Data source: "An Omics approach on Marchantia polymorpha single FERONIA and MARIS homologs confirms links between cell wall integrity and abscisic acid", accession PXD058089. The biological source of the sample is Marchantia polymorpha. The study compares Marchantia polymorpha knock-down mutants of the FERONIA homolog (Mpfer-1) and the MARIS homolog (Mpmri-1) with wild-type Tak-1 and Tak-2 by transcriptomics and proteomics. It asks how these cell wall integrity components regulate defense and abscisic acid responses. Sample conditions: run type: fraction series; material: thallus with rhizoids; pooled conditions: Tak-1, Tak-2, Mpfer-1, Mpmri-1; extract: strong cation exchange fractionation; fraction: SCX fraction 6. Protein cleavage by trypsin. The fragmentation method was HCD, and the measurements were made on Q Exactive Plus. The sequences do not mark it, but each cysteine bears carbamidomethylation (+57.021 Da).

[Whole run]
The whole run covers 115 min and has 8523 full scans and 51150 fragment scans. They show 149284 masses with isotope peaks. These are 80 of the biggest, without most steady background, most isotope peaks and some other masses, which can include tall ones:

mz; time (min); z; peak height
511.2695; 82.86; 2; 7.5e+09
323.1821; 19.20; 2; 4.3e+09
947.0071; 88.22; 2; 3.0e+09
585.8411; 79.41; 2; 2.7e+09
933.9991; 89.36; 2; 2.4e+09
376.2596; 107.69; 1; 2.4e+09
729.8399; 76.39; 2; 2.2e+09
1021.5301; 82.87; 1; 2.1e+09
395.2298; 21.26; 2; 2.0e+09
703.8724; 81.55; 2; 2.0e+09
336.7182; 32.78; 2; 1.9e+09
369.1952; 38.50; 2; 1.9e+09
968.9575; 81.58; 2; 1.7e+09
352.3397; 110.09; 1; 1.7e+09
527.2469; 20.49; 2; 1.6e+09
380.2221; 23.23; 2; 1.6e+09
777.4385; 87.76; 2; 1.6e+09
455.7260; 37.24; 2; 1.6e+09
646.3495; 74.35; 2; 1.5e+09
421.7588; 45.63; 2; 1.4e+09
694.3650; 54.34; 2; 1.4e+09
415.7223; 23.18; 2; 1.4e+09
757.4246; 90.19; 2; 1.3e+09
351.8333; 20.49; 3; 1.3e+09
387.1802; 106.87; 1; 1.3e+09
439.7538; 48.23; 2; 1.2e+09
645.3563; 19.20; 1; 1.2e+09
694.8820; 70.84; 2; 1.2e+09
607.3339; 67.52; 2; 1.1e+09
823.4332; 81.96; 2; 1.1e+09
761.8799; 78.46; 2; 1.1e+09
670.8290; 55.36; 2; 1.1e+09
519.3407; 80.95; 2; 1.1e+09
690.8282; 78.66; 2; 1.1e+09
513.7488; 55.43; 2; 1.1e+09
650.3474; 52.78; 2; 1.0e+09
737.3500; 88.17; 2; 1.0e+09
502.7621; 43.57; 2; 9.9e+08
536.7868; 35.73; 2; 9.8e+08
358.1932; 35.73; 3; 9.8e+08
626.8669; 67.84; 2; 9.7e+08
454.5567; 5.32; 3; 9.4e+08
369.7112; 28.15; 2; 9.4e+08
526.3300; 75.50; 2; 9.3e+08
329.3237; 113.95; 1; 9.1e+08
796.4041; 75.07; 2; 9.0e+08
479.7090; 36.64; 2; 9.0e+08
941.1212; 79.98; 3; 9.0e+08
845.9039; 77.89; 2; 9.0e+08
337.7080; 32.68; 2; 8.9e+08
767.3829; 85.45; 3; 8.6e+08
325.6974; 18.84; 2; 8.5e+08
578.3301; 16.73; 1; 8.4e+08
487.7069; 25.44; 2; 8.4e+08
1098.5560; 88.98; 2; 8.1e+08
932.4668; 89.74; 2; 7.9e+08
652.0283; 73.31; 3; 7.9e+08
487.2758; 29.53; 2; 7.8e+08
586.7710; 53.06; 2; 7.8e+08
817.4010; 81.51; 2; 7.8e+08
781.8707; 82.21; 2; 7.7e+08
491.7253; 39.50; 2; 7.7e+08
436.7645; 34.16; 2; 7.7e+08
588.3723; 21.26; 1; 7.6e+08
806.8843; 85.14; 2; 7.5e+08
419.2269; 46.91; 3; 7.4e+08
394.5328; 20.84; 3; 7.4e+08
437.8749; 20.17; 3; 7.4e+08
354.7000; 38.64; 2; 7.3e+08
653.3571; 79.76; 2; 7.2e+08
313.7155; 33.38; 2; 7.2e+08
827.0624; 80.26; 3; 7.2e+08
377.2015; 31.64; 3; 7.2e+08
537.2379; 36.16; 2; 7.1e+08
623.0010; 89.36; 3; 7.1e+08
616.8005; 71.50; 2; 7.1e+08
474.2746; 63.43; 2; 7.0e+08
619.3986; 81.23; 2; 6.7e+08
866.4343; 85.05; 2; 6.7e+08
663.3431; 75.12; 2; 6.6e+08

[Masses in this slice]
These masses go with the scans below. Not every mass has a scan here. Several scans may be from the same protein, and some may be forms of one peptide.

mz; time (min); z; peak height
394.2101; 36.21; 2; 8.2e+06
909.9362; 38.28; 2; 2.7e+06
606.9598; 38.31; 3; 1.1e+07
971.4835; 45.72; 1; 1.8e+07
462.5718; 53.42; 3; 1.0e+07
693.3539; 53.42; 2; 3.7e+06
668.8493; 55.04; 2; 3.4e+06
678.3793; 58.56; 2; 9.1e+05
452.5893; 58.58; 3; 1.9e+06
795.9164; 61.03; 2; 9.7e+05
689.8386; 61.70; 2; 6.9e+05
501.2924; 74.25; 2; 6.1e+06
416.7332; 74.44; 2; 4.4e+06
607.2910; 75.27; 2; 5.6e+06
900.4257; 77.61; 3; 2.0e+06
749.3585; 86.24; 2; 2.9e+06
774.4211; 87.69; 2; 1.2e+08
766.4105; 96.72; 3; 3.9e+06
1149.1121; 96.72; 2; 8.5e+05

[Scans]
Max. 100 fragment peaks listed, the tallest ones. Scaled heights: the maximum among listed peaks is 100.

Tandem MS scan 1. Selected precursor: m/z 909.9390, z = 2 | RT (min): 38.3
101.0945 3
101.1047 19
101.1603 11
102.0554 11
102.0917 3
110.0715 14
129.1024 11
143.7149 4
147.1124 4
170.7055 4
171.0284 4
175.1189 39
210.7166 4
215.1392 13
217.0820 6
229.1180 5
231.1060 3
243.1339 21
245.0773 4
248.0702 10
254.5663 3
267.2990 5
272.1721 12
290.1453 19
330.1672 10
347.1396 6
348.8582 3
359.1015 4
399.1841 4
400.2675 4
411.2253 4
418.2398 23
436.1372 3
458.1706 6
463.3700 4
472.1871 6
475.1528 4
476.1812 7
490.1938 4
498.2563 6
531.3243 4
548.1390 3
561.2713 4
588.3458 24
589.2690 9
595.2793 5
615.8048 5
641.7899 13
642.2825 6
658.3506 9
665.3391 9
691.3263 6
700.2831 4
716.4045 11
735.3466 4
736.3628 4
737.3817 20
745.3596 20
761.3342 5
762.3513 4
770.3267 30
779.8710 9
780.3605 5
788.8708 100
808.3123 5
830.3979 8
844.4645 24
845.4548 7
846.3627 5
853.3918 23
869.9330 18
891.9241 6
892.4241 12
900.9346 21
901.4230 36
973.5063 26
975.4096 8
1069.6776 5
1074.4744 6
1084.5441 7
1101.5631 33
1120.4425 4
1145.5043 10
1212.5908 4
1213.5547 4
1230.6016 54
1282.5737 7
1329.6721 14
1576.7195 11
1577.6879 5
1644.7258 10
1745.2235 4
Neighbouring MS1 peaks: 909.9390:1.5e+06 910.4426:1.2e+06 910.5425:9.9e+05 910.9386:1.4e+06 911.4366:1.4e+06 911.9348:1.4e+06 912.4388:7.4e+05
Ion assignments:
m/z 175.1189: y1+ +R
m/z 290.1453: y2+ +D
m/z 418.2398: y3+ +K
m/z 531.3243: y4+ +L
m/z 588.3458: y5+ +G
m/z 716.4045: y6+ +Q
m/z 844.4645: y7+ +Q
m/z 973.5063: y8+ +E
m/z 1101.5631: y9+ +Q
m/z 1230.6016: y10+ +E
m/z 615.8048: y10++
m/z 1329.6721: y11+ +V
m/z 665.3391: y11++
m/z 745.3596: y12++ +C
m/z 1576.7195: y13+ +S
m/z 788.8708: y13++
m/z 853.3918: y14++ +E
m/z 243.1339: b2+ +LE
m/z 330.1672: b3+ +S
m/z 490.1938: b4+ +C
m/z 589.2690: b5+ +V
m/z 846.3627: b7+ +EQ
m/z 975.4096: b8+ +E
m/z 1084.5441: y9-NH3+
m/z 1212.5908: y10-H2O+
m/z 779.8710: y13-H2O++
m/z 780.3605: y13-NH3++
m/z 472.1871: b4-H2O+
m/z 215.1392: a2+
m/z 561.2713: a5+
m/z 900.9346: parent-H2O++
m/z 901.4230: parent-NH3++
m/z 217.0820: int(ES)
m/z 229.1180: int(VE)
m/z 248.0702: int(SC)
m/z 347.1396: int(SCV)
m/z 476.1812: int(ESCV)
m/z 102.0554: E immonium
Likeliest peptide: LESCVEQEQQGLKDR
Confidence in the match: confident, 99%
From: phosphoribosylformylglycinamidine synthase (AXG93_2015s1190, A0A176W4C9)

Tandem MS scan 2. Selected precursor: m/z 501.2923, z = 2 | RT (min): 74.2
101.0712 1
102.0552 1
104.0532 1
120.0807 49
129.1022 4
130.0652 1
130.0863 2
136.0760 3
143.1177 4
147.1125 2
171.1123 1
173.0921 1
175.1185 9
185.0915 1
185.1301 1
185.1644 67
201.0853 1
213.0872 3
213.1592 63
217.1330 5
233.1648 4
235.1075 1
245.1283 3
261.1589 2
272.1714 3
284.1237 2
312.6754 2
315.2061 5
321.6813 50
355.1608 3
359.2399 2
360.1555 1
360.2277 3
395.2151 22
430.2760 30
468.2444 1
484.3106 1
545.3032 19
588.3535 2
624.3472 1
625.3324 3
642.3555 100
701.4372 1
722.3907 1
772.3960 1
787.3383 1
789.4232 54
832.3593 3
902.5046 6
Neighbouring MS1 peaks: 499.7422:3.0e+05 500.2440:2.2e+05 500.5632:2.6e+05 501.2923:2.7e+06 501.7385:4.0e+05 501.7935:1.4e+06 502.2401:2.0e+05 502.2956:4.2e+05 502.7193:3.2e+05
Ion assignments:
m/z 175.1185: y1+ +R
m/z 359.2399: y3+ +AI
m/z 430.2760: y4+ +A
m/z 545.3032: y5+ +D
m/z 642.3555: y6+ +P
m/z 321.6813: y6++
m/z 789.4232: y7+ +F
m/z 395.2151: y7++
m/z 902.5046: y8+ +L
m/z 213.1592: b2+ +VL
m/z 360.2277: b3+ +F
m/z 624.3472: y6-H2O+
m/z 312.6754: y6-H2O++
m/z 772.3960: y7-NH3+
m/z 625.3324: b6-H2O+
m/z 185.1644: a2+
m/z 185.0915: int(PD-CO)
m/z 213.0872: int(PD)
m/z 217.1330: int(FP-CO)
m/z 233.1648: int(LF-CO)
m/z 245.1283: int(FP)
m/z 261.1589: int(LF)
m/z 284.1237: int(PDA)
m/z 355.1608: int(PDAA)
m/z 360.1555: int(FPD)
m/z 468.2444: int(PDAAI)
m/z 120.0807: F immonium
Likeliest peptide: VLFPDAAIR
Confidence in the match: confident, 99%
From: phosphoribosylformylglycinamidine synthase (AXG93_2015s1190, A0A176W4C9)

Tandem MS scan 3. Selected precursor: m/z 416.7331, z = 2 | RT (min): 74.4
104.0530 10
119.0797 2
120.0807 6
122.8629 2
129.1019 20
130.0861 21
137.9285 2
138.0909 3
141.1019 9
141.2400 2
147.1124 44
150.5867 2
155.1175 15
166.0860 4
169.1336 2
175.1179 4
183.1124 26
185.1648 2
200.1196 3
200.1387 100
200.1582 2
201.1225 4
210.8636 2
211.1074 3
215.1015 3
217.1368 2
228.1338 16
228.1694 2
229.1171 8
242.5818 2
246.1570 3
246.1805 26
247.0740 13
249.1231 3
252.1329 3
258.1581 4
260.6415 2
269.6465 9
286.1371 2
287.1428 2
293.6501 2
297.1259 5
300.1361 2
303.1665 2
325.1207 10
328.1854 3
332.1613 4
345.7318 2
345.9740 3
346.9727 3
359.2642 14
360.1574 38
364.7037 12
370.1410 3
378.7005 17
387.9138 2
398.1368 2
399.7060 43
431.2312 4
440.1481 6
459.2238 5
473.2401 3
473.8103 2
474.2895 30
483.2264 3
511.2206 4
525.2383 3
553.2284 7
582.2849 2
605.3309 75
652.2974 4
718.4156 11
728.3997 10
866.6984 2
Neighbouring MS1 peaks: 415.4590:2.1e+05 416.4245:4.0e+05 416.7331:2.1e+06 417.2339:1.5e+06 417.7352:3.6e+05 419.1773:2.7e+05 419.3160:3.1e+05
Ion assignments:
m/z 147.1124: y1+ +K
m/z 246.1805: y2+ +V
m/z 359.2642: y3+ +L
m/z 474.2895: y4+ +D
m/z 605.3309: y5+ +M
m/z 303.1665: y5++
m/z 718.4156: y6+ +L
m/z 228.1338: b2+ +NL
m/z 129.1019: y1-H2O+
m/z 130.0861: y1-NH3+
m/z 228.1694: y2-H2O+
m/z 211.1074: b2-NH3+
m/z 200.1387: a2+
m/z 201.1225: int(DL-CO)
m/z 229.1171: int(DL)
m/z 247.0740: int(MD)
m/z 328.1854: int(DLV)
m/z 360.1574: int(LMD)
m/z 459.2238: int(MDLV)
m/z 473.2401: int(LMDL)
m/z 104.0530: M immonium
Likeliest peptide: NLMDLVK
Confidence in the match: tentative, 50%
Other contenders: NIMDLVK (tentative, 50%)
From: phosphoribosylformylglycinamidine synthase (AXG93_2015s1190, A0A176W4C9)

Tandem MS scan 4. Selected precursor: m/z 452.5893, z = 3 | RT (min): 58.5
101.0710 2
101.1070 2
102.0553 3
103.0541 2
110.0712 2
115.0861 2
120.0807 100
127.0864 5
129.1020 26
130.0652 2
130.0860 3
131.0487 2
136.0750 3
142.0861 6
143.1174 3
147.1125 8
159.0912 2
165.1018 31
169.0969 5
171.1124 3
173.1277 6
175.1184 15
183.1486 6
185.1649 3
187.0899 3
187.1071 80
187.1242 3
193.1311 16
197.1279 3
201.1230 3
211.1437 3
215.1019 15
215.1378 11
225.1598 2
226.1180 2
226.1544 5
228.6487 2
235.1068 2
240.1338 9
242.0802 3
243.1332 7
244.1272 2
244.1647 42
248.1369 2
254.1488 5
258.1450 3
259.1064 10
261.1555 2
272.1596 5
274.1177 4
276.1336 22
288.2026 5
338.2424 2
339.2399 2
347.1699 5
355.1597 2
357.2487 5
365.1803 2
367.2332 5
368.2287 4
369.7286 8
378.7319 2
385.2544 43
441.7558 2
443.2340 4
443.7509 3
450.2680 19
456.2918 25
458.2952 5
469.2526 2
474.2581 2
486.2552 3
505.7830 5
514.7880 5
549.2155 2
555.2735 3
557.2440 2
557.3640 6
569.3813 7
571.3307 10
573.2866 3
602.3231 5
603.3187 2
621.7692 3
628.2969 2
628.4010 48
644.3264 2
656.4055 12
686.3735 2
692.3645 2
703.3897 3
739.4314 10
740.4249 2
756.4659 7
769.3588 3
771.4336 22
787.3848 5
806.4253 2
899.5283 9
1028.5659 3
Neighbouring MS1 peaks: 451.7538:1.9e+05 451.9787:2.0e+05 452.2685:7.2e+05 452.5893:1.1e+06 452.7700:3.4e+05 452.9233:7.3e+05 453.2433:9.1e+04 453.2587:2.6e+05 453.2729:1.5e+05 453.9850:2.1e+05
Ion assignments:
m/z 175.1184: y1+ +R
m/z 288.2026: y2+ +I
m/z 385.2544: y3+ +P
m/z 193.1311: y3++
m/z 456.2918: y4+ +A
m/z 228.6487: y4++
m/z 569.3813: y5+ +L
m/z 656.4055: y6+ +S
m/z 771.4336: y7+ +D
m/z 899.5283: y8+ +K
m/z 450.2680: y8++
m/z 1028.5659: y9+ +E
m/z 514.7880: y9++
m/z 571.3307: y10++ +I
m/z 215.1019: b2+ +DV
m/z 787.3848: b7+
m/z 486.2552: b9++ +LA
m/z 368.2287: y3-NH3+
m/z 441.7558: y8-NH3++
m/z 505.7830: y9-H2O++
m/z 187.1071: a2+
m/z 254.1488: int(SLA-H2O)
m/z 272.1596: int(SLA)
m/z 101.1070: K immonium
m/z 102.0553: E immonium
Likeliest peptide: DVIEKDSLAPIR
Confidence in the match: confident, 99%
From: phosphoribosylformylglycinamidine synthase (AXG93_2015s1190, A0A176W4C9)

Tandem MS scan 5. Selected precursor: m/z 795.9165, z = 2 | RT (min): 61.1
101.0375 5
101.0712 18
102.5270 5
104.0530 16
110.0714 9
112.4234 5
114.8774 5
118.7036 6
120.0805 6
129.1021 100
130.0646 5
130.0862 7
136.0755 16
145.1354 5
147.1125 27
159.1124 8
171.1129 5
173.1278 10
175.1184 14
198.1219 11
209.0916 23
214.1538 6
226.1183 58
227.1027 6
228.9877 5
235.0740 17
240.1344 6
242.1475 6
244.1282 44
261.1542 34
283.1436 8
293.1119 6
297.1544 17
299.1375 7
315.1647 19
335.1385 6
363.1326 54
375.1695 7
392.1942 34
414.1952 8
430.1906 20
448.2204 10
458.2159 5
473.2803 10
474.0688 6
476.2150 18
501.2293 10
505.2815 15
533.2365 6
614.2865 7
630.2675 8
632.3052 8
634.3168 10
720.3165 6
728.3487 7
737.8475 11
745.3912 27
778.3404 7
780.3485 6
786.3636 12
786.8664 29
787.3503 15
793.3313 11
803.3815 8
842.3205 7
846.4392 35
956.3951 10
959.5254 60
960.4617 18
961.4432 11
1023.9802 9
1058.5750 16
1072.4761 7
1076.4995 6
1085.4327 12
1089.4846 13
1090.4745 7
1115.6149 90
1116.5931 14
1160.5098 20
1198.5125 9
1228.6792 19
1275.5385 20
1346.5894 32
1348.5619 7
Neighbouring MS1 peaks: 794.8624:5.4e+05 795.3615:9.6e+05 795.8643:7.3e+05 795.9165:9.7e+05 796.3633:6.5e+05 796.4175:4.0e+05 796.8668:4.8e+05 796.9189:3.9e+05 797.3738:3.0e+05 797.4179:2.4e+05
Ion assignments:
m/z 175.1184: y1+ +R
m/z 473.2803: y4+ +GQI
m/z 959.5254: y9+
m/z 1115.6149: y11+ +GV
m/z 235.0740: b2+ +M[Oxidation]S
m/z 363.1326: b3+ +Q
m/z 476.2150: b4+ +I
m/z 533.2365: b5+ +G
m/z 632.3052: b6+ +V
m/z 745.3912: b7+ +L
m/z 846.4392: b8+ +T
m/z 335.1385: a3+
m/z 448.2204: a4+
m/z 101.0712: Q immonium
m/z 104.0530: M immonium
Likeliest peptide: M[Oxidation]SQIGVLTGSQGQIR
Confidence in the match: confident, 99%
From: Peroxidase (Mp_5g17090, A0AAF6BJ84)
Looks chimeric with: DKADAEYYEIMNK (2+), giving y1+ 147.1125, b2+ 244.1282, y2+ 261.1542, b3+ 315.1647, y3+ 392.1942, b4+ 430.1906, b5+ 501.2293, y4+ 505.2815, b6+ 630.2675, y5+ 634.3168, b7+ 793.3313, b8+ 956.3951, b9+ 1085.4327, y8+ 1089.4846, y11+ 1346.5894

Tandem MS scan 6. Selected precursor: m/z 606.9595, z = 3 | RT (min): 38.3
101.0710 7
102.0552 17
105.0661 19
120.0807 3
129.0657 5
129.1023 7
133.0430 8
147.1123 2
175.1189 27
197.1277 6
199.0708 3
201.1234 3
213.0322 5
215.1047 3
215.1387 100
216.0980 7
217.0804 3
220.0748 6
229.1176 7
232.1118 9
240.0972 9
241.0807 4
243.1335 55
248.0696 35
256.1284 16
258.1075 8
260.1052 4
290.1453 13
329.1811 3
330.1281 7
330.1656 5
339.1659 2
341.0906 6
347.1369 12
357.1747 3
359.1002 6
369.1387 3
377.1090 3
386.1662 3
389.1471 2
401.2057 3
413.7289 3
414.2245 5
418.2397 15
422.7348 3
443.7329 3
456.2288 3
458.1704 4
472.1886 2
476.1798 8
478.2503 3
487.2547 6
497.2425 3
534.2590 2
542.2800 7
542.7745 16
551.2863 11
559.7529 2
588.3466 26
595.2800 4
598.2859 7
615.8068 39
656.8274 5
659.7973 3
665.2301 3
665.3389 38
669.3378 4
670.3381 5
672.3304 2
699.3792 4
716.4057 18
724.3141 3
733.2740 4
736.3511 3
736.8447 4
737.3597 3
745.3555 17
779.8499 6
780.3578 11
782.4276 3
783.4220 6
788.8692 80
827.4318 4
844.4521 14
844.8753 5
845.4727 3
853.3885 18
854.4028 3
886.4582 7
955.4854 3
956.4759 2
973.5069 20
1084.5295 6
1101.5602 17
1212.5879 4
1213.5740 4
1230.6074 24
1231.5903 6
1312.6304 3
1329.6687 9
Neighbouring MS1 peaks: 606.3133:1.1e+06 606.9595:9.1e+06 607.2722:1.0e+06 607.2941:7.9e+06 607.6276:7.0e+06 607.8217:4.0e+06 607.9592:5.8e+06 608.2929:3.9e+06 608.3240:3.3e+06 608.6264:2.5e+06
The same neutral mass as scan 1, in a different charge state and at about the same time. Shared peaks include scan 1's y9+, y10+, y10++, y11+, y11++, y12++, y13++ and y14++.
Ion assignments:
m/z 175.1189: y1+ +R
m/z 290.1453: y2+ +D
m/z 418.2397: y3+ +K
m/z 588.3466: y5+ +GL
m/z 716.4057: y6+ +Q
m/z 844.4521: y7+ +Q
m/z 422.7348: y7++
m/z 973.5069: y8+ +E
m/z 487.2547: y8++
m/z 1101.5602: y9+ +Q
m/z 551.2863: y9++
m/z 1230.6074: y10+ +E
m/z 615.8068: y10++
m/z 1329.6687: y11+ +V
m/z 665.3389: y11++
m/z 745.3555: y12++ +C
m/z 497.2425: y12+++
m/z 788.8692: y13++ +S
m/z 853.3885: y14++ +E
m/z 243.1335: b2+ +LE
m/z 330.1656: b3+ +S
m/z 699.3792: y6-NH3+
m/z 827.4318: y7-NH3+
m/z 413.7289: y7-H2O++
m/z 414.2245: y7-NH3++
m/z 955.4854: y8-H2O+
m/z 956.4759: y8-NH3+
m/z 478.2503: y8-H2O++
m/z 1084.5295: y9-NH3+
m/z 542.2800: y9-H2O++
m/z 542.7745: y9-NH3++
m/z 1212.5879: y10-H2O+
m/z 1213.5740: y10-NH3+
m/z 1312.6304: y11-NH3+
m/z 656.8274: y11-NH3++
m/z 736.3511: y12-H2O++
m/z 736.8447: y12-NH3++
m/z 780.3578: y13-NH3++
m/z 844.8753: y14-NH3++
m/z 472.1886: b4-H2O+
m/z 215.1387: a2+
m/z 199.0708: int(ES-H2O)
m/z 201.1234: int(VE-CO)
m/z 217.0804: int(ES)
m/z 220.0748: int(SC-CO)
m/z 229.1176: int(VE)
m/z 232.1118: int(CV-CO)
m/z 240.0972: int(EQ-H2O)
m/z 248.0696: int(SC)
m/z 258.1075: int(EQ)
m/z 260.1052: int(CV)
m/z 339.1659: int(VEQ-H2O)
m/z 347.1369: int(SCV)
m/z 357.1747: int(VEQ)
m/z 359.1002: int(ESC-H2O)
m/z 377.1090: int(ESC)
m/z 386.1662: int(QEQ)
m/z 389.1471: int(CVE)
m/z 476.1798: int(ESCV)
m/z 101.0710: Q immonium
m/z 102.0552: E immonium
m/z 133.0430: C(cam) immonium
Likeliest peptide: LESCVEQEQQGLKDR
Confidence in the match: confident, 99%
From: phosphoribosylformylglycinamidine synthase (AXG93_2015s1190, A0A176W4C9)

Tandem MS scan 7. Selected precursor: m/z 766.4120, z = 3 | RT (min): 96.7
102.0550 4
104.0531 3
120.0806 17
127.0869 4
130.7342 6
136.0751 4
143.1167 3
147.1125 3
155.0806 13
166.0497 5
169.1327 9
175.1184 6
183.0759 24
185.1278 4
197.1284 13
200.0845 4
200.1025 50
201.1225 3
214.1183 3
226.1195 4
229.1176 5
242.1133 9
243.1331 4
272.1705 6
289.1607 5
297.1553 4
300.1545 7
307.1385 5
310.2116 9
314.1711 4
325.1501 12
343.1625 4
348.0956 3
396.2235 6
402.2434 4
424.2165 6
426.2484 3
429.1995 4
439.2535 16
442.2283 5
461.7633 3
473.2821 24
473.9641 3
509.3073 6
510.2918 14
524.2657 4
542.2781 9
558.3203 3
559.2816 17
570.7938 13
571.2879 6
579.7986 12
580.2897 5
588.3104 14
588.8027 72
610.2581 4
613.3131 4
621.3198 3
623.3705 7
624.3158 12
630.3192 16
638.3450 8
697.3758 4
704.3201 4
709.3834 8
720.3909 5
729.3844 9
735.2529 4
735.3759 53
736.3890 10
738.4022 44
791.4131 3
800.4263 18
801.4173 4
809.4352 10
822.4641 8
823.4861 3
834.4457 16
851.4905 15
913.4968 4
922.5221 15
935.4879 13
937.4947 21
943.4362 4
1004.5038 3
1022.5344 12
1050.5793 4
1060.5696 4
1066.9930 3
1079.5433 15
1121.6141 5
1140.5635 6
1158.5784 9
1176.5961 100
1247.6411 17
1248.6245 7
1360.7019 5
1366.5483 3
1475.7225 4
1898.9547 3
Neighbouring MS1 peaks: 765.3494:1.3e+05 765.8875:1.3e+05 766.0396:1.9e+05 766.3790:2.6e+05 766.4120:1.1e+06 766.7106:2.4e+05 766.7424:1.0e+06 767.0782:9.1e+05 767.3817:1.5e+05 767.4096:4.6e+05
Ion assignments:
m/z 175.1184: y1+ +R
m/z 289.1607: y2+ +N
m/z 402.2434: y3+ +L
m/z 473.2821: y4+ +A
m/z 588.3104: y5+ +D
m/z 735.3759: y6+ +F
m/z 834.4457: y7+ +V
m/z 935.4879: y8+ +T
m/z 1022.5344: y9+ +S
m/z 1079.5433: y10+ +G
m/z 1176.5961: y11+ +P
m/z 588.8027: y11++
m/z 1247.6411: y12+ +A
m/z 624.3158: y12++
m/z 1360.7019: y13+ +I
m/z 200.1025: b2+ +AQ
m/z 297.1553: b3+ +P
m/z 396.2235: b4+ +V
m/z 509.3073: b5+ +L
m/z 638.3450: b6+ +E
m/z 709.3834: b7+ +A
m/z 822.4641: b8+ +L
m/z 937.4947: b9+ +D
m/z 1050.5793: b10+ +I
m/z 1121.6141: b11+ +A
m/z 571.2879: y5-NH3+
m/z 1004.5038: y9-H2O+
m/z 1158.5784: y11-H2O+
m/z 579.7986: y11-H2O++
m/z 580.2897: y11-NH3++
m/z 183.0759: b2-NH3+
m/z 621.3198: b6-NH3+
m/z 127.0869: int(PG-CO)
m/z 155.0806: int(PG)
m/z 169.1327: int(PV-CO)
m/z 185.1278: int(AL)
m/z 197.1284: int(PV)
m/z 201.1225: int(TV)
m/z 226.1195: int(QP)
m/z 229.1176: int(LD)
m/z 242.1133: int(PGS)
m/z 243.1331: int(LE)
m/z 300.1545: int(ALD)
m/z 310.2116: int(PVL)
m/z 314.1711: int(LEA)
m/z 343.1625: int(PGST)
m/z 429.1995: int(EALD)
m/z 439.2535: int(PVLE)
m/z 442.2283: int(PGSTV)
m/z 510.2918: int(PVLEA)
m/z 623.3705: int(PVLEAL)
m/z 102.0550: E immonium
m/z 120.0806: F immonium
Likeliest peptide: AQPVLEALDIAPGSTVFDALNR
Confidence in the match: confident, 99%
From: phosphoribosylformylglycinamidine synthase (AXG93_2015s1190, A0A176W4C9)

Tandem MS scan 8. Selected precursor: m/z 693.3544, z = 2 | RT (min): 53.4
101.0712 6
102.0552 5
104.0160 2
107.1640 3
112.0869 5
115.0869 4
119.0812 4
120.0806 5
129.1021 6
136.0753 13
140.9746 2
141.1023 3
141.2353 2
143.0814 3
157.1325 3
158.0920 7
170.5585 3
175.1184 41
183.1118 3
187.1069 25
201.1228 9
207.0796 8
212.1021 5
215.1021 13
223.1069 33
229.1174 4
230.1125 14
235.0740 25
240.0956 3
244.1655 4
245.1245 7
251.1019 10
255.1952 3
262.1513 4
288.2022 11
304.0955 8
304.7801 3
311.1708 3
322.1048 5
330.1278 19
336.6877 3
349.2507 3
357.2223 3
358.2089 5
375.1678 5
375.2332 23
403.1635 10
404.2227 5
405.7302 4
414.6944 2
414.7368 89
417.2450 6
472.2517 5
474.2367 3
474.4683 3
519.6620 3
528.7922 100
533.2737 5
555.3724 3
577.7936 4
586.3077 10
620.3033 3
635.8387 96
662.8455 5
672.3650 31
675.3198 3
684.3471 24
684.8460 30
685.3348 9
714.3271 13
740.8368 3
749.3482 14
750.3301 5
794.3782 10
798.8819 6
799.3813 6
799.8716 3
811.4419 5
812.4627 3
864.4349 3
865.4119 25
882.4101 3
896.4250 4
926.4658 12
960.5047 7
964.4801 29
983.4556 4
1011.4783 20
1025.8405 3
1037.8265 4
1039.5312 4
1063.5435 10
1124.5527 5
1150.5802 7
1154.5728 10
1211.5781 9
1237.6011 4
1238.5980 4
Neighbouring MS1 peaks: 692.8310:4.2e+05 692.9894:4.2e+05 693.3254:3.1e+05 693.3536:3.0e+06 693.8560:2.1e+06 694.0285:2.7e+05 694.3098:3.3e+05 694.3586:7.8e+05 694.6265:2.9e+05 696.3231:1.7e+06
Ion assignments:
m/z 175.1184: y1+ +R
m/z 262.1513: y2+ +S
m/z 375.2332: y3+ +L
m/z 672.3650: y6+ +PAE
m/z 336.6877: y6++
m/z 414.7368: y7++ +R
m/z 472.2517: y8++ +D
m/z 528.7922: y9++ +L
m/z 586.3077: y10++ +D
m/z 635.8387: y11++ +V
m/z 215.1021: b2+ +DV
m/z 330.1278: b3+ +D
m/z 1011.4783: b9+
m/z 1124.5527: b10+ +L
m/z 1211.5781: b11+ +S
m/z 158.0920: y1-NH3+
m/z 245.1245: y2-NH3+
m/z 357.2223: y3-H2O+
m/z 358.2089: y3-NH3+
m/z 811.4419: y7-NH3+
m/z 405.7302: y7-H2O++
m/z 926.4658: y8-NH3+
m/z 1154.5728: y10-NH3+
m/z 577.7936: y10-NH3++
m/z 865.4119: b8-NH3+
m/z 187.1069: a2+
m/z 684.3471: parent-H2O++
m/z 684.8460: parent-NH3++
m/z 183.1118: int(LS-H2O)
m/z 201.1228: int(LS)
m/z 229.1174: int(DL)
m/z 102.0552: E immonium
m/z 112.0869: R-NH3 immonium
Likeliest peptide: DVDLDRPAELSR
Confidence in the match: confident, 99%
From: Casein kinase substrate phosphoprotein PP28 domain-containing protein (AXG93_4012s1310, A0A176VJY9)

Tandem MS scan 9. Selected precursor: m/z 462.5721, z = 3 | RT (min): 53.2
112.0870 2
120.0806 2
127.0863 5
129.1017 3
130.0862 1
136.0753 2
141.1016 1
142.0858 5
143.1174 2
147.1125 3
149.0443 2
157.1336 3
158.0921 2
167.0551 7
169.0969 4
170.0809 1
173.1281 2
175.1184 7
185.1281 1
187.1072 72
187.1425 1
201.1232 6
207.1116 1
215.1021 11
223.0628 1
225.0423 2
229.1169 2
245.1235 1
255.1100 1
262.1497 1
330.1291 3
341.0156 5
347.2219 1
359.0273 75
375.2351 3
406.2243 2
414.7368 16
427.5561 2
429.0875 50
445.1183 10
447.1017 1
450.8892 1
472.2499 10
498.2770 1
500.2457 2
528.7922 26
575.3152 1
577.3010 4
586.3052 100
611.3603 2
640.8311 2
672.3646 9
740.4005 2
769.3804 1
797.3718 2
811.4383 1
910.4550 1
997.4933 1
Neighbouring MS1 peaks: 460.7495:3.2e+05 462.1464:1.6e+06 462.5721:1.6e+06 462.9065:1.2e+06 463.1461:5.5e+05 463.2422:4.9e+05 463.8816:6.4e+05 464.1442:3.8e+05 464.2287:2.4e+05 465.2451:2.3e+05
Same neutral mass as scan 8, in a different charge state and at about the same time. Shared peaks include that scan's y1+, y2+, y3+, y6+, y7++, y8++, y9++ and y10++.
Ion assignments:
m/z 175.1184: y1+ +R
m/z 262.1497: y2+ +S
m/z 375.2351: y3+ +L
m/z 575.3152: y5+ +AE
m/z 672.3646: y6+ +P
m/z 414.7368: y7++ +R
m/z 472.2499: y8++ +D
m/z 528.7922: y9++ +L
m/z 586.3052: y10++ +D
m/z 215.1021: b2+ +DV
m/z 330.1291: b3+ +D
m/z 158.0921: y1-NH3+
m/z 245.1235: y2-NH3+
m/z 811.4383: y7-NH3+
m/z 406.2243: y7-NH3++
m/z 577.3010: y10-H2O++
m/z 187.1072: a2+
m/z 141.1016: int(PA-CO)
m/z 169.0969: int(PA)
m/z 173.1281: int(LS-CO)
m/z 201.1232: int(LS)
m/z 229.1169: int(DL)
m/z 500.2457: int(DLDR)
m/z 112.0870: R-NH3 immonium
Likeliest peptide: DVDLDRPAELSR
Confidence in the match: confident, 99%
From: Casein kinase substrate phosphoprotein PP28 domain-containing protein (AXG93_4012s1310, A0A176VJY9)

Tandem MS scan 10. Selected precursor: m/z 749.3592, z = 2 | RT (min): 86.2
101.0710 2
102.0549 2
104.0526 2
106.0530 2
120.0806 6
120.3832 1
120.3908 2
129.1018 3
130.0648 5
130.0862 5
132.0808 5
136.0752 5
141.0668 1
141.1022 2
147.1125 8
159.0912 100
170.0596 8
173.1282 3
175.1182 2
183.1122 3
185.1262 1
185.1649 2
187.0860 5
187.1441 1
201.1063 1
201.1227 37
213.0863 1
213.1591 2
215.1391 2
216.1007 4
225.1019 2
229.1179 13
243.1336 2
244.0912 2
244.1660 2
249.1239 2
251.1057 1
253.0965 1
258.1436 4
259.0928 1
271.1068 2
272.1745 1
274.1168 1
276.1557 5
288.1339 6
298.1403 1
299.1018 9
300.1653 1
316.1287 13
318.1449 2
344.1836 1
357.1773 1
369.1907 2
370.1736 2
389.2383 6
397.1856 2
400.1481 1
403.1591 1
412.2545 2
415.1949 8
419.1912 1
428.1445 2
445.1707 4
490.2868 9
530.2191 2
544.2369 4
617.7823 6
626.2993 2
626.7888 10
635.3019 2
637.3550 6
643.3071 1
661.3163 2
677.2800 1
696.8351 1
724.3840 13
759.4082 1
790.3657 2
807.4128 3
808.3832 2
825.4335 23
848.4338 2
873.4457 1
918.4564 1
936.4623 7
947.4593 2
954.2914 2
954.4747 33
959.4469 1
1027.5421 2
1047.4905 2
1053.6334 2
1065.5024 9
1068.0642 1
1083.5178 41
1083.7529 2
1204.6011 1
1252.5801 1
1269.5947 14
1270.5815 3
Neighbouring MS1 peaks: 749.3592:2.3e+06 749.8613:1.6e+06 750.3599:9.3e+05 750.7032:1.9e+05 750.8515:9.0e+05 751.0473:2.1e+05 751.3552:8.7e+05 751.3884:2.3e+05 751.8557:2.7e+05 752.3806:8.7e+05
Ion assignments:
m/z 147.1125: y1+ +K
m/z 276.1557: y2+ +E
m/z 389.2383: y3+ +L
m/z 490.2868: y4+ +T
m/z 637.3550: y5+ +F
m/z 724.3840: y6+ +S
m/z 825.4335: y7+ +T
m/z 954.4747: y8+ +E
m/z 1083.5178: y9+ +E
m/z 1269.5947: y10+ +W
m/z 635.3019: y10++
m/z 229.1179: b2+ +DL
m/z 415.1949: b3+ +W
m/z 544.2369: b4+ +E
m/z 129.1018: y1-H2O+
m/z 130.0862: y1-NH3+
m/z 258.1436: y2-H2O+
m/z 936.4623: y8-H2O+
m/z 1065.5024: y9-H2O+
m/z 1252.5801: y10-NH3+
m/z 626.2993: y10-H2O++
m/z 626.7888: y10-NH3++
m/z 397.1856: b3-H2O+
m/z 201.1227: a2+
m/z 187.1441: int(TL-CO)
m/z 215.1391: int(TL)
m/z 243.1336: int(LE)
m/z 249.1239: int(FT)
m/z 259.0928: int(EE)
m/z 288.1339: int(WE-CO)
m/z 316.1287: int(WE)
m/z 344.1836: int(TLE)
m/z 445.1707: int(WEE)
m/z 102.0549: E immonium
m/z 120.0806: F immonium
m/z 159.0912: W immonium
Likeliest peptide: DLWEETSFTLEK
Confidence in the match: confident, 99%
From: phosphoribosylformylglycinamidine synthase (AXG93_2015s1190, A0A176W4C9)

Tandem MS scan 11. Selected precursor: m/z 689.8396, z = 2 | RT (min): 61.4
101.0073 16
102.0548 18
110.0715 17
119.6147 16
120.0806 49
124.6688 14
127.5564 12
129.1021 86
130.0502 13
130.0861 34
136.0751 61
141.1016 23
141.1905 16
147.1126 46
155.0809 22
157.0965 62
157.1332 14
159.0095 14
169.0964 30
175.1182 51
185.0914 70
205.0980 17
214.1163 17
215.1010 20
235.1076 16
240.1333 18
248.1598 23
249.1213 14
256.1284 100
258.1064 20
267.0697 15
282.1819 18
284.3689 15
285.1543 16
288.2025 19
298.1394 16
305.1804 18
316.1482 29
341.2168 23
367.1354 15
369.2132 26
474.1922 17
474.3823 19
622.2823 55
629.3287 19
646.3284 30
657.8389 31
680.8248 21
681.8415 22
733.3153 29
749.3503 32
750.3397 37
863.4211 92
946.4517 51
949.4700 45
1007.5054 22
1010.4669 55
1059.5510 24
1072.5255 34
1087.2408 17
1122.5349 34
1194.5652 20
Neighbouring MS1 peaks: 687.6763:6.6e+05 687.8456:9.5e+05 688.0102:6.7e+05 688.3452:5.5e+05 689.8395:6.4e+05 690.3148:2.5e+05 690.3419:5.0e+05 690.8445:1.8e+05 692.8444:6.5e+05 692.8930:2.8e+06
Ion assignments:
m/z 147.1126: y1+ +K
m/z 248.1598: y2+ +T
m/z 305.1804: y3+ +G
m/z 622.2823: y6+ +GME
m/z 750.3397: y7+ +Q
m/z 863.4211: y8+ +L
m/z 1010.4669: y9+ +M[Oxidation]
m/z 1194.5652: y11+ +AL
m/z 646.3284: y12++ +P
m/z 185.0914: b2+ +SP
m/z 256.1284: b3+ +A
m/z 369.2132: b4+ +L
m/z 629.3287: b6+ +M[Oxidation]L
m/z 129.1021: y1-H2O+
m/z 130.0861: y1-NH3+
m/z 733.3153: y7-NH3+
m/z 1059.5510: y10-CH4SO+
m/z 157.0965: a2+
m/z 341.2168: a4+
m/z 657.8389: parent-CH4SO++
m/z 680.8248: parent-H2O++
m/z 282.1819: int(PAL)
m/z 102.0548: E immonium
Likeliest peptide: SPALM[Oxidation]LQGMEGTK
Confidence in the match: confident, 99%
From: phosphoribosylformylglycinamidine synthase (AXG93_2015s1190, A0A176W4C9)

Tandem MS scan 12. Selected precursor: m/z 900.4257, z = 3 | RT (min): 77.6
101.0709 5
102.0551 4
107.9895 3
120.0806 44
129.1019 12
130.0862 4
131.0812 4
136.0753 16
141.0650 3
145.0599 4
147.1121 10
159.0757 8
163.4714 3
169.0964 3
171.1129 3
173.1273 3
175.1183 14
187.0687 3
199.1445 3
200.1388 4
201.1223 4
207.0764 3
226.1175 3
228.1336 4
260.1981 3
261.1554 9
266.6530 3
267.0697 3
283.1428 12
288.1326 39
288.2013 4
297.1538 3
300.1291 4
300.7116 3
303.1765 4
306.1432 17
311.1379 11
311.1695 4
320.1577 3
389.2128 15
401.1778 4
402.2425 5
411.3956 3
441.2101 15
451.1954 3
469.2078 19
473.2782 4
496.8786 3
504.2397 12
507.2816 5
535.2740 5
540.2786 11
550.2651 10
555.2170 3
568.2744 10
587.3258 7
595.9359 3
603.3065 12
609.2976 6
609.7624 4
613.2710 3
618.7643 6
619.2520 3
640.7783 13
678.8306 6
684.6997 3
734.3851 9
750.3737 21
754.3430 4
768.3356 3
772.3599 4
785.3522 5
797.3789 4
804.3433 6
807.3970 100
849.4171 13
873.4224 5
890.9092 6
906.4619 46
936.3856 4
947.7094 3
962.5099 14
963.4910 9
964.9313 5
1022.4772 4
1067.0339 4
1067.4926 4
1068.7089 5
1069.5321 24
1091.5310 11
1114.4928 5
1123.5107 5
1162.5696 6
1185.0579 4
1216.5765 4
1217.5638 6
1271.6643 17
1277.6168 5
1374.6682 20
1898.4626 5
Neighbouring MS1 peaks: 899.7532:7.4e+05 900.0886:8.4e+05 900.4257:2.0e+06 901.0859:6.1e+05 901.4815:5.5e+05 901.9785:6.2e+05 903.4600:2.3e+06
Ion assignments:
m/z 175.1183: y1+ +R
m/z 303.1765: y2+ +Q
m/z 402.2425: y3+ +V
m/z 473.2782: y4+ +A
m/z 587.3258: y5+ +N
m/z 734.3851: y6+ +F
m/z 849.4171: y7+ +D
m/z 962.5099: y8+ +L
m/z 1091.5310: y9+ +E
m/z 1162.5696: y10+ +A
m/z 171.1129: b2+ +IG
m/z 936.3856: b11+
m/z 311.1695: b4-CH4SO+
m/z 613.2710: b8-H2O+
m/z 101.0709: Q immonium
m/z 102.0551: E immonium
m/z 120.0806: F immonium
Likeliest peptide: IGM[Oxidation]GGGAASSMVSGQNNAELDFNAVQR selected as M+2
Confidence in the match: tentative, 45%
Other contenders: IGM[Oxidation]GGGAASSMVSGQNN[Deamidated]AELDFNAVQR selected as M+1 (doubtful, 35%); IGMGGGAASSM[Oxidation]VSGQNNAELDFNAVQR selected as M+2 (doubtful, 5%); something unlisted (doubtful, 15%)
From: phosphoribosylformylglycinamidine synthase (AXG93_2015s1190, A0A176W4C9)

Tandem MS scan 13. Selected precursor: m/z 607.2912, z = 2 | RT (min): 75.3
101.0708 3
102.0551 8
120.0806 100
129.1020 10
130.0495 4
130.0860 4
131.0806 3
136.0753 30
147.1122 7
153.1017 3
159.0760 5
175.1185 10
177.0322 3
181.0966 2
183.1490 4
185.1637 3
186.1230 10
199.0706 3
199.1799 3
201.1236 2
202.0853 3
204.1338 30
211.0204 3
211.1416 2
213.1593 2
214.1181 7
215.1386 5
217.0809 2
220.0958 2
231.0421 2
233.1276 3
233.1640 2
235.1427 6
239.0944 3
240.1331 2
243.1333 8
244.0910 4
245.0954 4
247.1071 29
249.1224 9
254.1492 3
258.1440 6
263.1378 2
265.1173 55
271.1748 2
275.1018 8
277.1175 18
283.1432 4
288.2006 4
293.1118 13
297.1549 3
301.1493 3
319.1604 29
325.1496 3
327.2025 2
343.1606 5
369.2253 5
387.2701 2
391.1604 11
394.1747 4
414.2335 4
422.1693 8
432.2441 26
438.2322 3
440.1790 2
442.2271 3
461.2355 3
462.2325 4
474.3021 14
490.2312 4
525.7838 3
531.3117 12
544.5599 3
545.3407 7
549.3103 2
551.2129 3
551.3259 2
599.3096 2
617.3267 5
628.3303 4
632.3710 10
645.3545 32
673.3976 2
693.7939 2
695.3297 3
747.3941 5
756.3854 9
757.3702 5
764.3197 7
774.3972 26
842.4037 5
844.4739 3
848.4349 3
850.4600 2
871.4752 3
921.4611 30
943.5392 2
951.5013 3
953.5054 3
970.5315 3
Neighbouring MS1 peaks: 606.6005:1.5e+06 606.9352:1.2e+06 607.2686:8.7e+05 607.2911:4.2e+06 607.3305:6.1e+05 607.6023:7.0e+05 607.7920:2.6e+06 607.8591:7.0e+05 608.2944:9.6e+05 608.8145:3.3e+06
Ion assignments:
m/z 147.1122: y1+ +K
m/z 204.1338: y2+ +G
m/z 319.1604: y3+ +D
m/z 432.2441: y4+ +L
m/z 531.3117: y5+ +V
m/z 645.3545: y6+ +N
m/z 774.3972: y7+ +E
m/z 921.4611: y8+ +F
m/z 461.2355: y8++
m/z 293.1118: b2+ +EY
m/z 440.1790: b3+ +F
m/z 129.1020: y1-H2O+
m/z 130.0860: y1-NH3+
m/z 186.1230: y2-H2O+
m/z 301.1493: y3-H2O+
m/z 414.2335: y4-H2O+
m/z 628.3303: y6-NH3+
m/z 756.3854: y7-H2O+
m/z 757.3702: y7-NH3+
m/z 275.1018: b2-H2O+
m/z 422.1693: b3-H2O+
m/z 551.2129: b4-H2O+
m/z 764.3197: b6-H2O+
m/z 102.0551: a1+
m/z 265.1173: a2+
m/z 185.1637: int(VL-CO)
m/z 213.1593: int(VL)
m/z 214.1181: int(NV)
m/z 244.0910: int(EN)
m/z 249.1224: int(FE-CO)
m/z 277.1175: int(FE)
m/z 325.1496: int(ENV-H2O)
m/z 327.2025: int(NVL)
m/z 343.1606: int(ENV)
m/z 391.1604: int(FEN)
m/z 442.2271: int(NVLD)
m/z 490.2312: int(FENV)
m/z 120.0806: F immonium
m/z 136.0753: Y immonium
Likeliest peptide: EYFENVLDGK
Confidence in the match: confident, 99%
From: Peroxidase (Mp_5g17090, A0AAF6BJ84)

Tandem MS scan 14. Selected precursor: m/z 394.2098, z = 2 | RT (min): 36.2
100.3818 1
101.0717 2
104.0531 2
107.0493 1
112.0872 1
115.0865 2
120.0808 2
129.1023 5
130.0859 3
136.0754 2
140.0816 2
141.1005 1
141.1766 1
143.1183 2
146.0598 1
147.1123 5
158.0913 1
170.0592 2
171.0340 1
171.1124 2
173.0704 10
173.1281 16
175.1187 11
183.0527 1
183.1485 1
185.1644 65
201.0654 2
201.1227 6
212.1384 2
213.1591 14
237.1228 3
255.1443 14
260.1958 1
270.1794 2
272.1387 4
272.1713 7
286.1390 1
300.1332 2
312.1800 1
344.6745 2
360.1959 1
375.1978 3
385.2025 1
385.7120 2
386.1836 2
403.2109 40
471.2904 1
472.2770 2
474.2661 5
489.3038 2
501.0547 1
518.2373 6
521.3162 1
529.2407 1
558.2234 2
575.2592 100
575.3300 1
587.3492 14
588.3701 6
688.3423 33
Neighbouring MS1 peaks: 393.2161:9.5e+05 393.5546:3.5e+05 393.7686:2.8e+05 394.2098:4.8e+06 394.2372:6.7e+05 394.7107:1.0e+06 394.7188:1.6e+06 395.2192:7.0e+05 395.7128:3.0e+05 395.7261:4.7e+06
Ion assignments:
m/z 175.1187: y1+ +R
m/z 272.1713: y2+ +P
m/z 403.2109: y3+ +M
m/z 518.2373: y4+ +D
m/z 575.2592: y5+ +G
m/z 688.3423: y6+ +L
m/z 344.6745: y6++
m/z 213.1591: b2+ +VL
m/z 270.1794: b3+ +G
m/z 385.2025: b4+ +D
m/z 158.0913: y1-NH3+
m/z 255.1443: y2-NH3+
m/z 386.1836: y3-NH3+
m/z 185.1644: a2+
m/z 143.1183: int(LG-CO)
m/z 171.1124: int(LG)
m/z 286.1390: int(LGD)
m/z 104.0531: M immonium
m/z 112.0872: R-NH3 immonium
Likeliest peptide: VLGDMPR
Confidence in the match: confident, 99%
From: phosphoribosylformylglycinamidine synthase (AXG93_2015s1190, A0A176W4C9)

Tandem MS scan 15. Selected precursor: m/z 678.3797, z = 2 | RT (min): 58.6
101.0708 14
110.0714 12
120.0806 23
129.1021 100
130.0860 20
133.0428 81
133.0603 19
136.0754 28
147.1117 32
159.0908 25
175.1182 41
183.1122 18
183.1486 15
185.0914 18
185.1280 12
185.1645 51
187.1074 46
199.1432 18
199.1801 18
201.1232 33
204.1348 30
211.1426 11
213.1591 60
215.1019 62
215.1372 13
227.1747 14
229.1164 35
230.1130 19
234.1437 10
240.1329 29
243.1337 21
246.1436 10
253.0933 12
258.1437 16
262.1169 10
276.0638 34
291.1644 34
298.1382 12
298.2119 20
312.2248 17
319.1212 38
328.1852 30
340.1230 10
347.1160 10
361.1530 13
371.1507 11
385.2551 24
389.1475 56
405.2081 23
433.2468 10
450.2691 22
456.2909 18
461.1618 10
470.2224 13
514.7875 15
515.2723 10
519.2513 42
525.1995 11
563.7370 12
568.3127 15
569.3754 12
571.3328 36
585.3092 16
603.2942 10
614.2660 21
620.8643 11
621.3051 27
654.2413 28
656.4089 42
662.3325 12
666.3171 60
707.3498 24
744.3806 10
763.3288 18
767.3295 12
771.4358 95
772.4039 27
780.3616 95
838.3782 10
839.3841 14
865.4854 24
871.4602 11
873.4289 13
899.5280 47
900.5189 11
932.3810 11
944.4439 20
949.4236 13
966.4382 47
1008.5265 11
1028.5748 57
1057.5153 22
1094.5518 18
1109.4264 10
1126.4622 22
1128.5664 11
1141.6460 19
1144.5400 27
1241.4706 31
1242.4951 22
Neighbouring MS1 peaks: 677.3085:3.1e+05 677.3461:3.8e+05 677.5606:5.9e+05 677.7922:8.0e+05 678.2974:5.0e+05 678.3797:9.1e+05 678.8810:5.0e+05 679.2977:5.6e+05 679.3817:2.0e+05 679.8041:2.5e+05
The same neutral mass as scan 4, at another charge and at about the same time. Recurring here: scan 4's y5+, y6+, y7+, y8+, y8++, y9+, y9++ and y10++.
Ion assignments:
m/z 175.1182: y1+ +R
m/z 385.2551: y3+ +PI
m/z 456.2909: y4+ +A
m/z 569.3754: y5+ +L
m/z 656.4089: y6+ +S
m/z 771.4358: y7+ +D
m/z 899.5280: y8+ +K
m/z 450.2691: y8++
m/z 1028.5748: y9+ +E
m/z 514.7875: y9++
m/z 1141.6460: y10+ +I
m/z 571.3328: y10++
m/z 620.8643: y11++ +V
m/z 215.1019: b2+ +DV
m/z 328.1852: b3+ +I
m/z 187.1074: a2+
Likeliest peptide: DVIEKDSLAPIR
Confidence in the match: confident, 99%
From: phosphoribosylformylglycinamidine synthase (AXG93_2015s1190, A0A176W4C9)
Looks chimeric with: IDCWNFNNSGK (2+), giving y1+ 147.1117, y2+ 204.1348, b2+ 229.1164, y3+ 291.1644, b3+ 389.1475, y4+ 405.2081, y5+ 519.2513, y6+ 666.3171, y7+ 780.3616, y8+ 966.4382, y9+ 1126.4622

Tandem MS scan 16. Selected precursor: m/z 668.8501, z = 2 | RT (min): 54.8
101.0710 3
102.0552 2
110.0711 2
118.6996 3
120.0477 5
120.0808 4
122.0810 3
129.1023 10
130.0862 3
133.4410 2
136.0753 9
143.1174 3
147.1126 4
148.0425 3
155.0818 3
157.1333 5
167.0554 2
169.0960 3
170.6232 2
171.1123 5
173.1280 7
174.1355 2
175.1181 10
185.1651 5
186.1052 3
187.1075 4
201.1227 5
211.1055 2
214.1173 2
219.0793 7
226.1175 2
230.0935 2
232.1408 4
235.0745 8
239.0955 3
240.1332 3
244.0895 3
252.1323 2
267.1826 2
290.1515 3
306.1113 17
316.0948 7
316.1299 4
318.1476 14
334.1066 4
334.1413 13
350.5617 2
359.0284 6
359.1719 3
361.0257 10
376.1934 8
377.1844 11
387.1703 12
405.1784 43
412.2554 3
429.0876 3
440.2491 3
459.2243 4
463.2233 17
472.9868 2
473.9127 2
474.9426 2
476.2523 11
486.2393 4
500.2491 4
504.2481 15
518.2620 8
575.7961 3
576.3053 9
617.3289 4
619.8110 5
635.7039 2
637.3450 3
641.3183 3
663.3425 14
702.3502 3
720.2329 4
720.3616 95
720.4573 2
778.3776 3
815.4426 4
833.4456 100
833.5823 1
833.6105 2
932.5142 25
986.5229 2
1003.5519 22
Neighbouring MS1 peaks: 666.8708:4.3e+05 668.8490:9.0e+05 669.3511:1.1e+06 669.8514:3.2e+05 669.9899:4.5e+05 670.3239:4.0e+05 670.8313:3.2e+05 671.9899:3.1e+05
Ion assignments:
m/z 175.1181: y1+ +R
m/z 232.1408: y2+ +G
m/z 376.1934: y4+ +GS
m/z 463.2233: y5+ +S
m/z 576.3053: y6+ +I
m/z 663.3425: y7+ +S
m/z 720.3616: y8+ +G
m/z 833.4456: y9+ +L
m/z 932.5142: y10+ +V
m/z 1003.5519: y11+ +A
m/z 575.7961: y12++ +M[Oxidation]
m/z 187.1075: b2+ +VS
m/z 334.1413: b3+ +M[Oxidation]
m/z 405.1784: b4+ +A
m/z 504.2481: b5+ +V
m/z 617.3289: b6+ +L
m/z 702.3502: y8-H2O+
m/z 815.4426: y9-H2O+
m/z 986.5229: y11-NH3+
m/z 169.0960: b2-H2O+
m/z 316.1299: b3-H2O+
m/z 387.1703: b4-H2O+
m/z 440.2491: b5-CH4SO+
m/z 486.2393: b5-H2O+
m/z 377.1844: a4+
m/z 476.2523: a5+
m/z 143.1174: int(AV-CO)
m/z 171.1123: int(AV)
m/z 173.1280: int(SI-CO)
m/z 201.1227: int(SI)
m/z 219.0793: int(M[Oxidation]A)
m/z 235.0745: int(SM[Oxidation])
m/z 306.1113: int(SM[Oxidation]A)
m/z 318.1476: int(M[Oxidation]AV)
Likeliest peptide: VSM[Oxidation]AVLGSISGSGR
Confidence in the match: confident, 99%
From: phosphoribosylformylglycinamidine synthase (AXG93_2015s1190, A0A176W4C9)

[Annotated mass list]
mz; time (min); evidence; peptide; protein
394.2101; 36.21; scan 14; VLGDMPR; phosphoribosylformylglycinamidine synthase (A0A176W4C9)
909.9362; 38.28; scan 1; LESCVEQEQQGLKDR; phosphoribosylformylglycinamidine synthase (A0A176W4C9)
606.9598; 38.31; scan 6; LESCVEQEQQGLKDR; phosphoribosylformylglycinamidine synthase (A0A176W4C9)
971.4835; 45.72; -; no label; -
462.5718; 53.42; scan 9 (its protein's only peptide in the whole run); DVDLDRPAELSR; Casein kinase substrate phosphoprotein PP28 domain-containing protein (A0A176VJY9) (rests on one peptide)
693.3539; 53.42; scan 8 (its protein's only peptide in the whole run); DVDLDRPAELSR; Casein kinase substrate phosphoprotein PP28 domain-containing protein (A0A176VJY9) (rests on one peptide)
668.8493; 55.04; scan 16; VSM[Oxidation]AVLGSISGSGR; phosphoribosylformylglycinamidine synthase (A0A176W4C9)
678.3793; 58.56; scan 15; DVIEKDSLAPIR; phosphoribosylformylglycinamidine synthase (A0A176W4C9)
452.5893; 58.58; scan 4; DVIEKDSLAPIR; phosphoribosylformylglycinamidine synthase (A0A176W4C9)
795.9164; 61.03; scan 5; M[Oxidation]SQIGVLTGSQGQIR; Peroxidase (A0AAF6BJ84)
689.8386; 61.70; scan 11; SPALM[Oxidation]LQGMEGTK; phosphoribosylformylglycinamidine synthase (A0A176W4C9)
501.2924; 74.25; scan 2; VLFPDAAIR; phosphoribosylformylglycinamidine synthase (A0A176W4C9)
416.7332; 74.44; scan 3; NLMDLVK (I or L uncertain); phosphoribosylformylglycinamidine synthase (A0A176W4C9)
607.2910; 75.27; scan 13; EYFENVLDGK; Peroxidase (A0AAF6BJ84)
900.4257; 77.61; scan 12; IGM[Oxidation]GGGAASSMVSGQNNAELDFNAVQR selected as M+2 (modification uncertain); phosphoribosylformylglycinamidine synthase (A0A176W4C9)
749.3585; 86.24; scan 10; DLWEETSFTLEK; phosphoribosylformylglycinamidine synthase (A0A176W4C9)
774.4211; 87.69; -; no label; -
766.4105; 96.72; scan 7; AQPVLEALDIAPGSTVFDALNR; phosphoribosylformylglycinamidine synthase (A0A176W4C9)
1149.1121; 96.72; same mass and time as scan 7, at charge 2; AQPVLEALDIAPGSTVFDALNR; phosphoribosylformylglycinamidine synthase (A0A176W4C9)

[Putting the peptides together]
- Scans 1, 2, 3, 4, 6, 7, 10, 11, 12, 14, 15 and 16: 10 peptides of phosphoribosylformylglycinamidine synthase (AXG93_2015s1190, A0A176W4C9). These scans cover residues 360-366, 570-596, 694-707, 738-744, 752-773, 1115-1126, 1130-1144, 1316-1328 and 1340-1360 of its 1440 residues.
- Scans 5 and 13: 2 peptides of Peroxidase (Mp_5g17090, A0AAF6BJ84). These scans cover residues 254-263 and 303-317 of its 324 residues.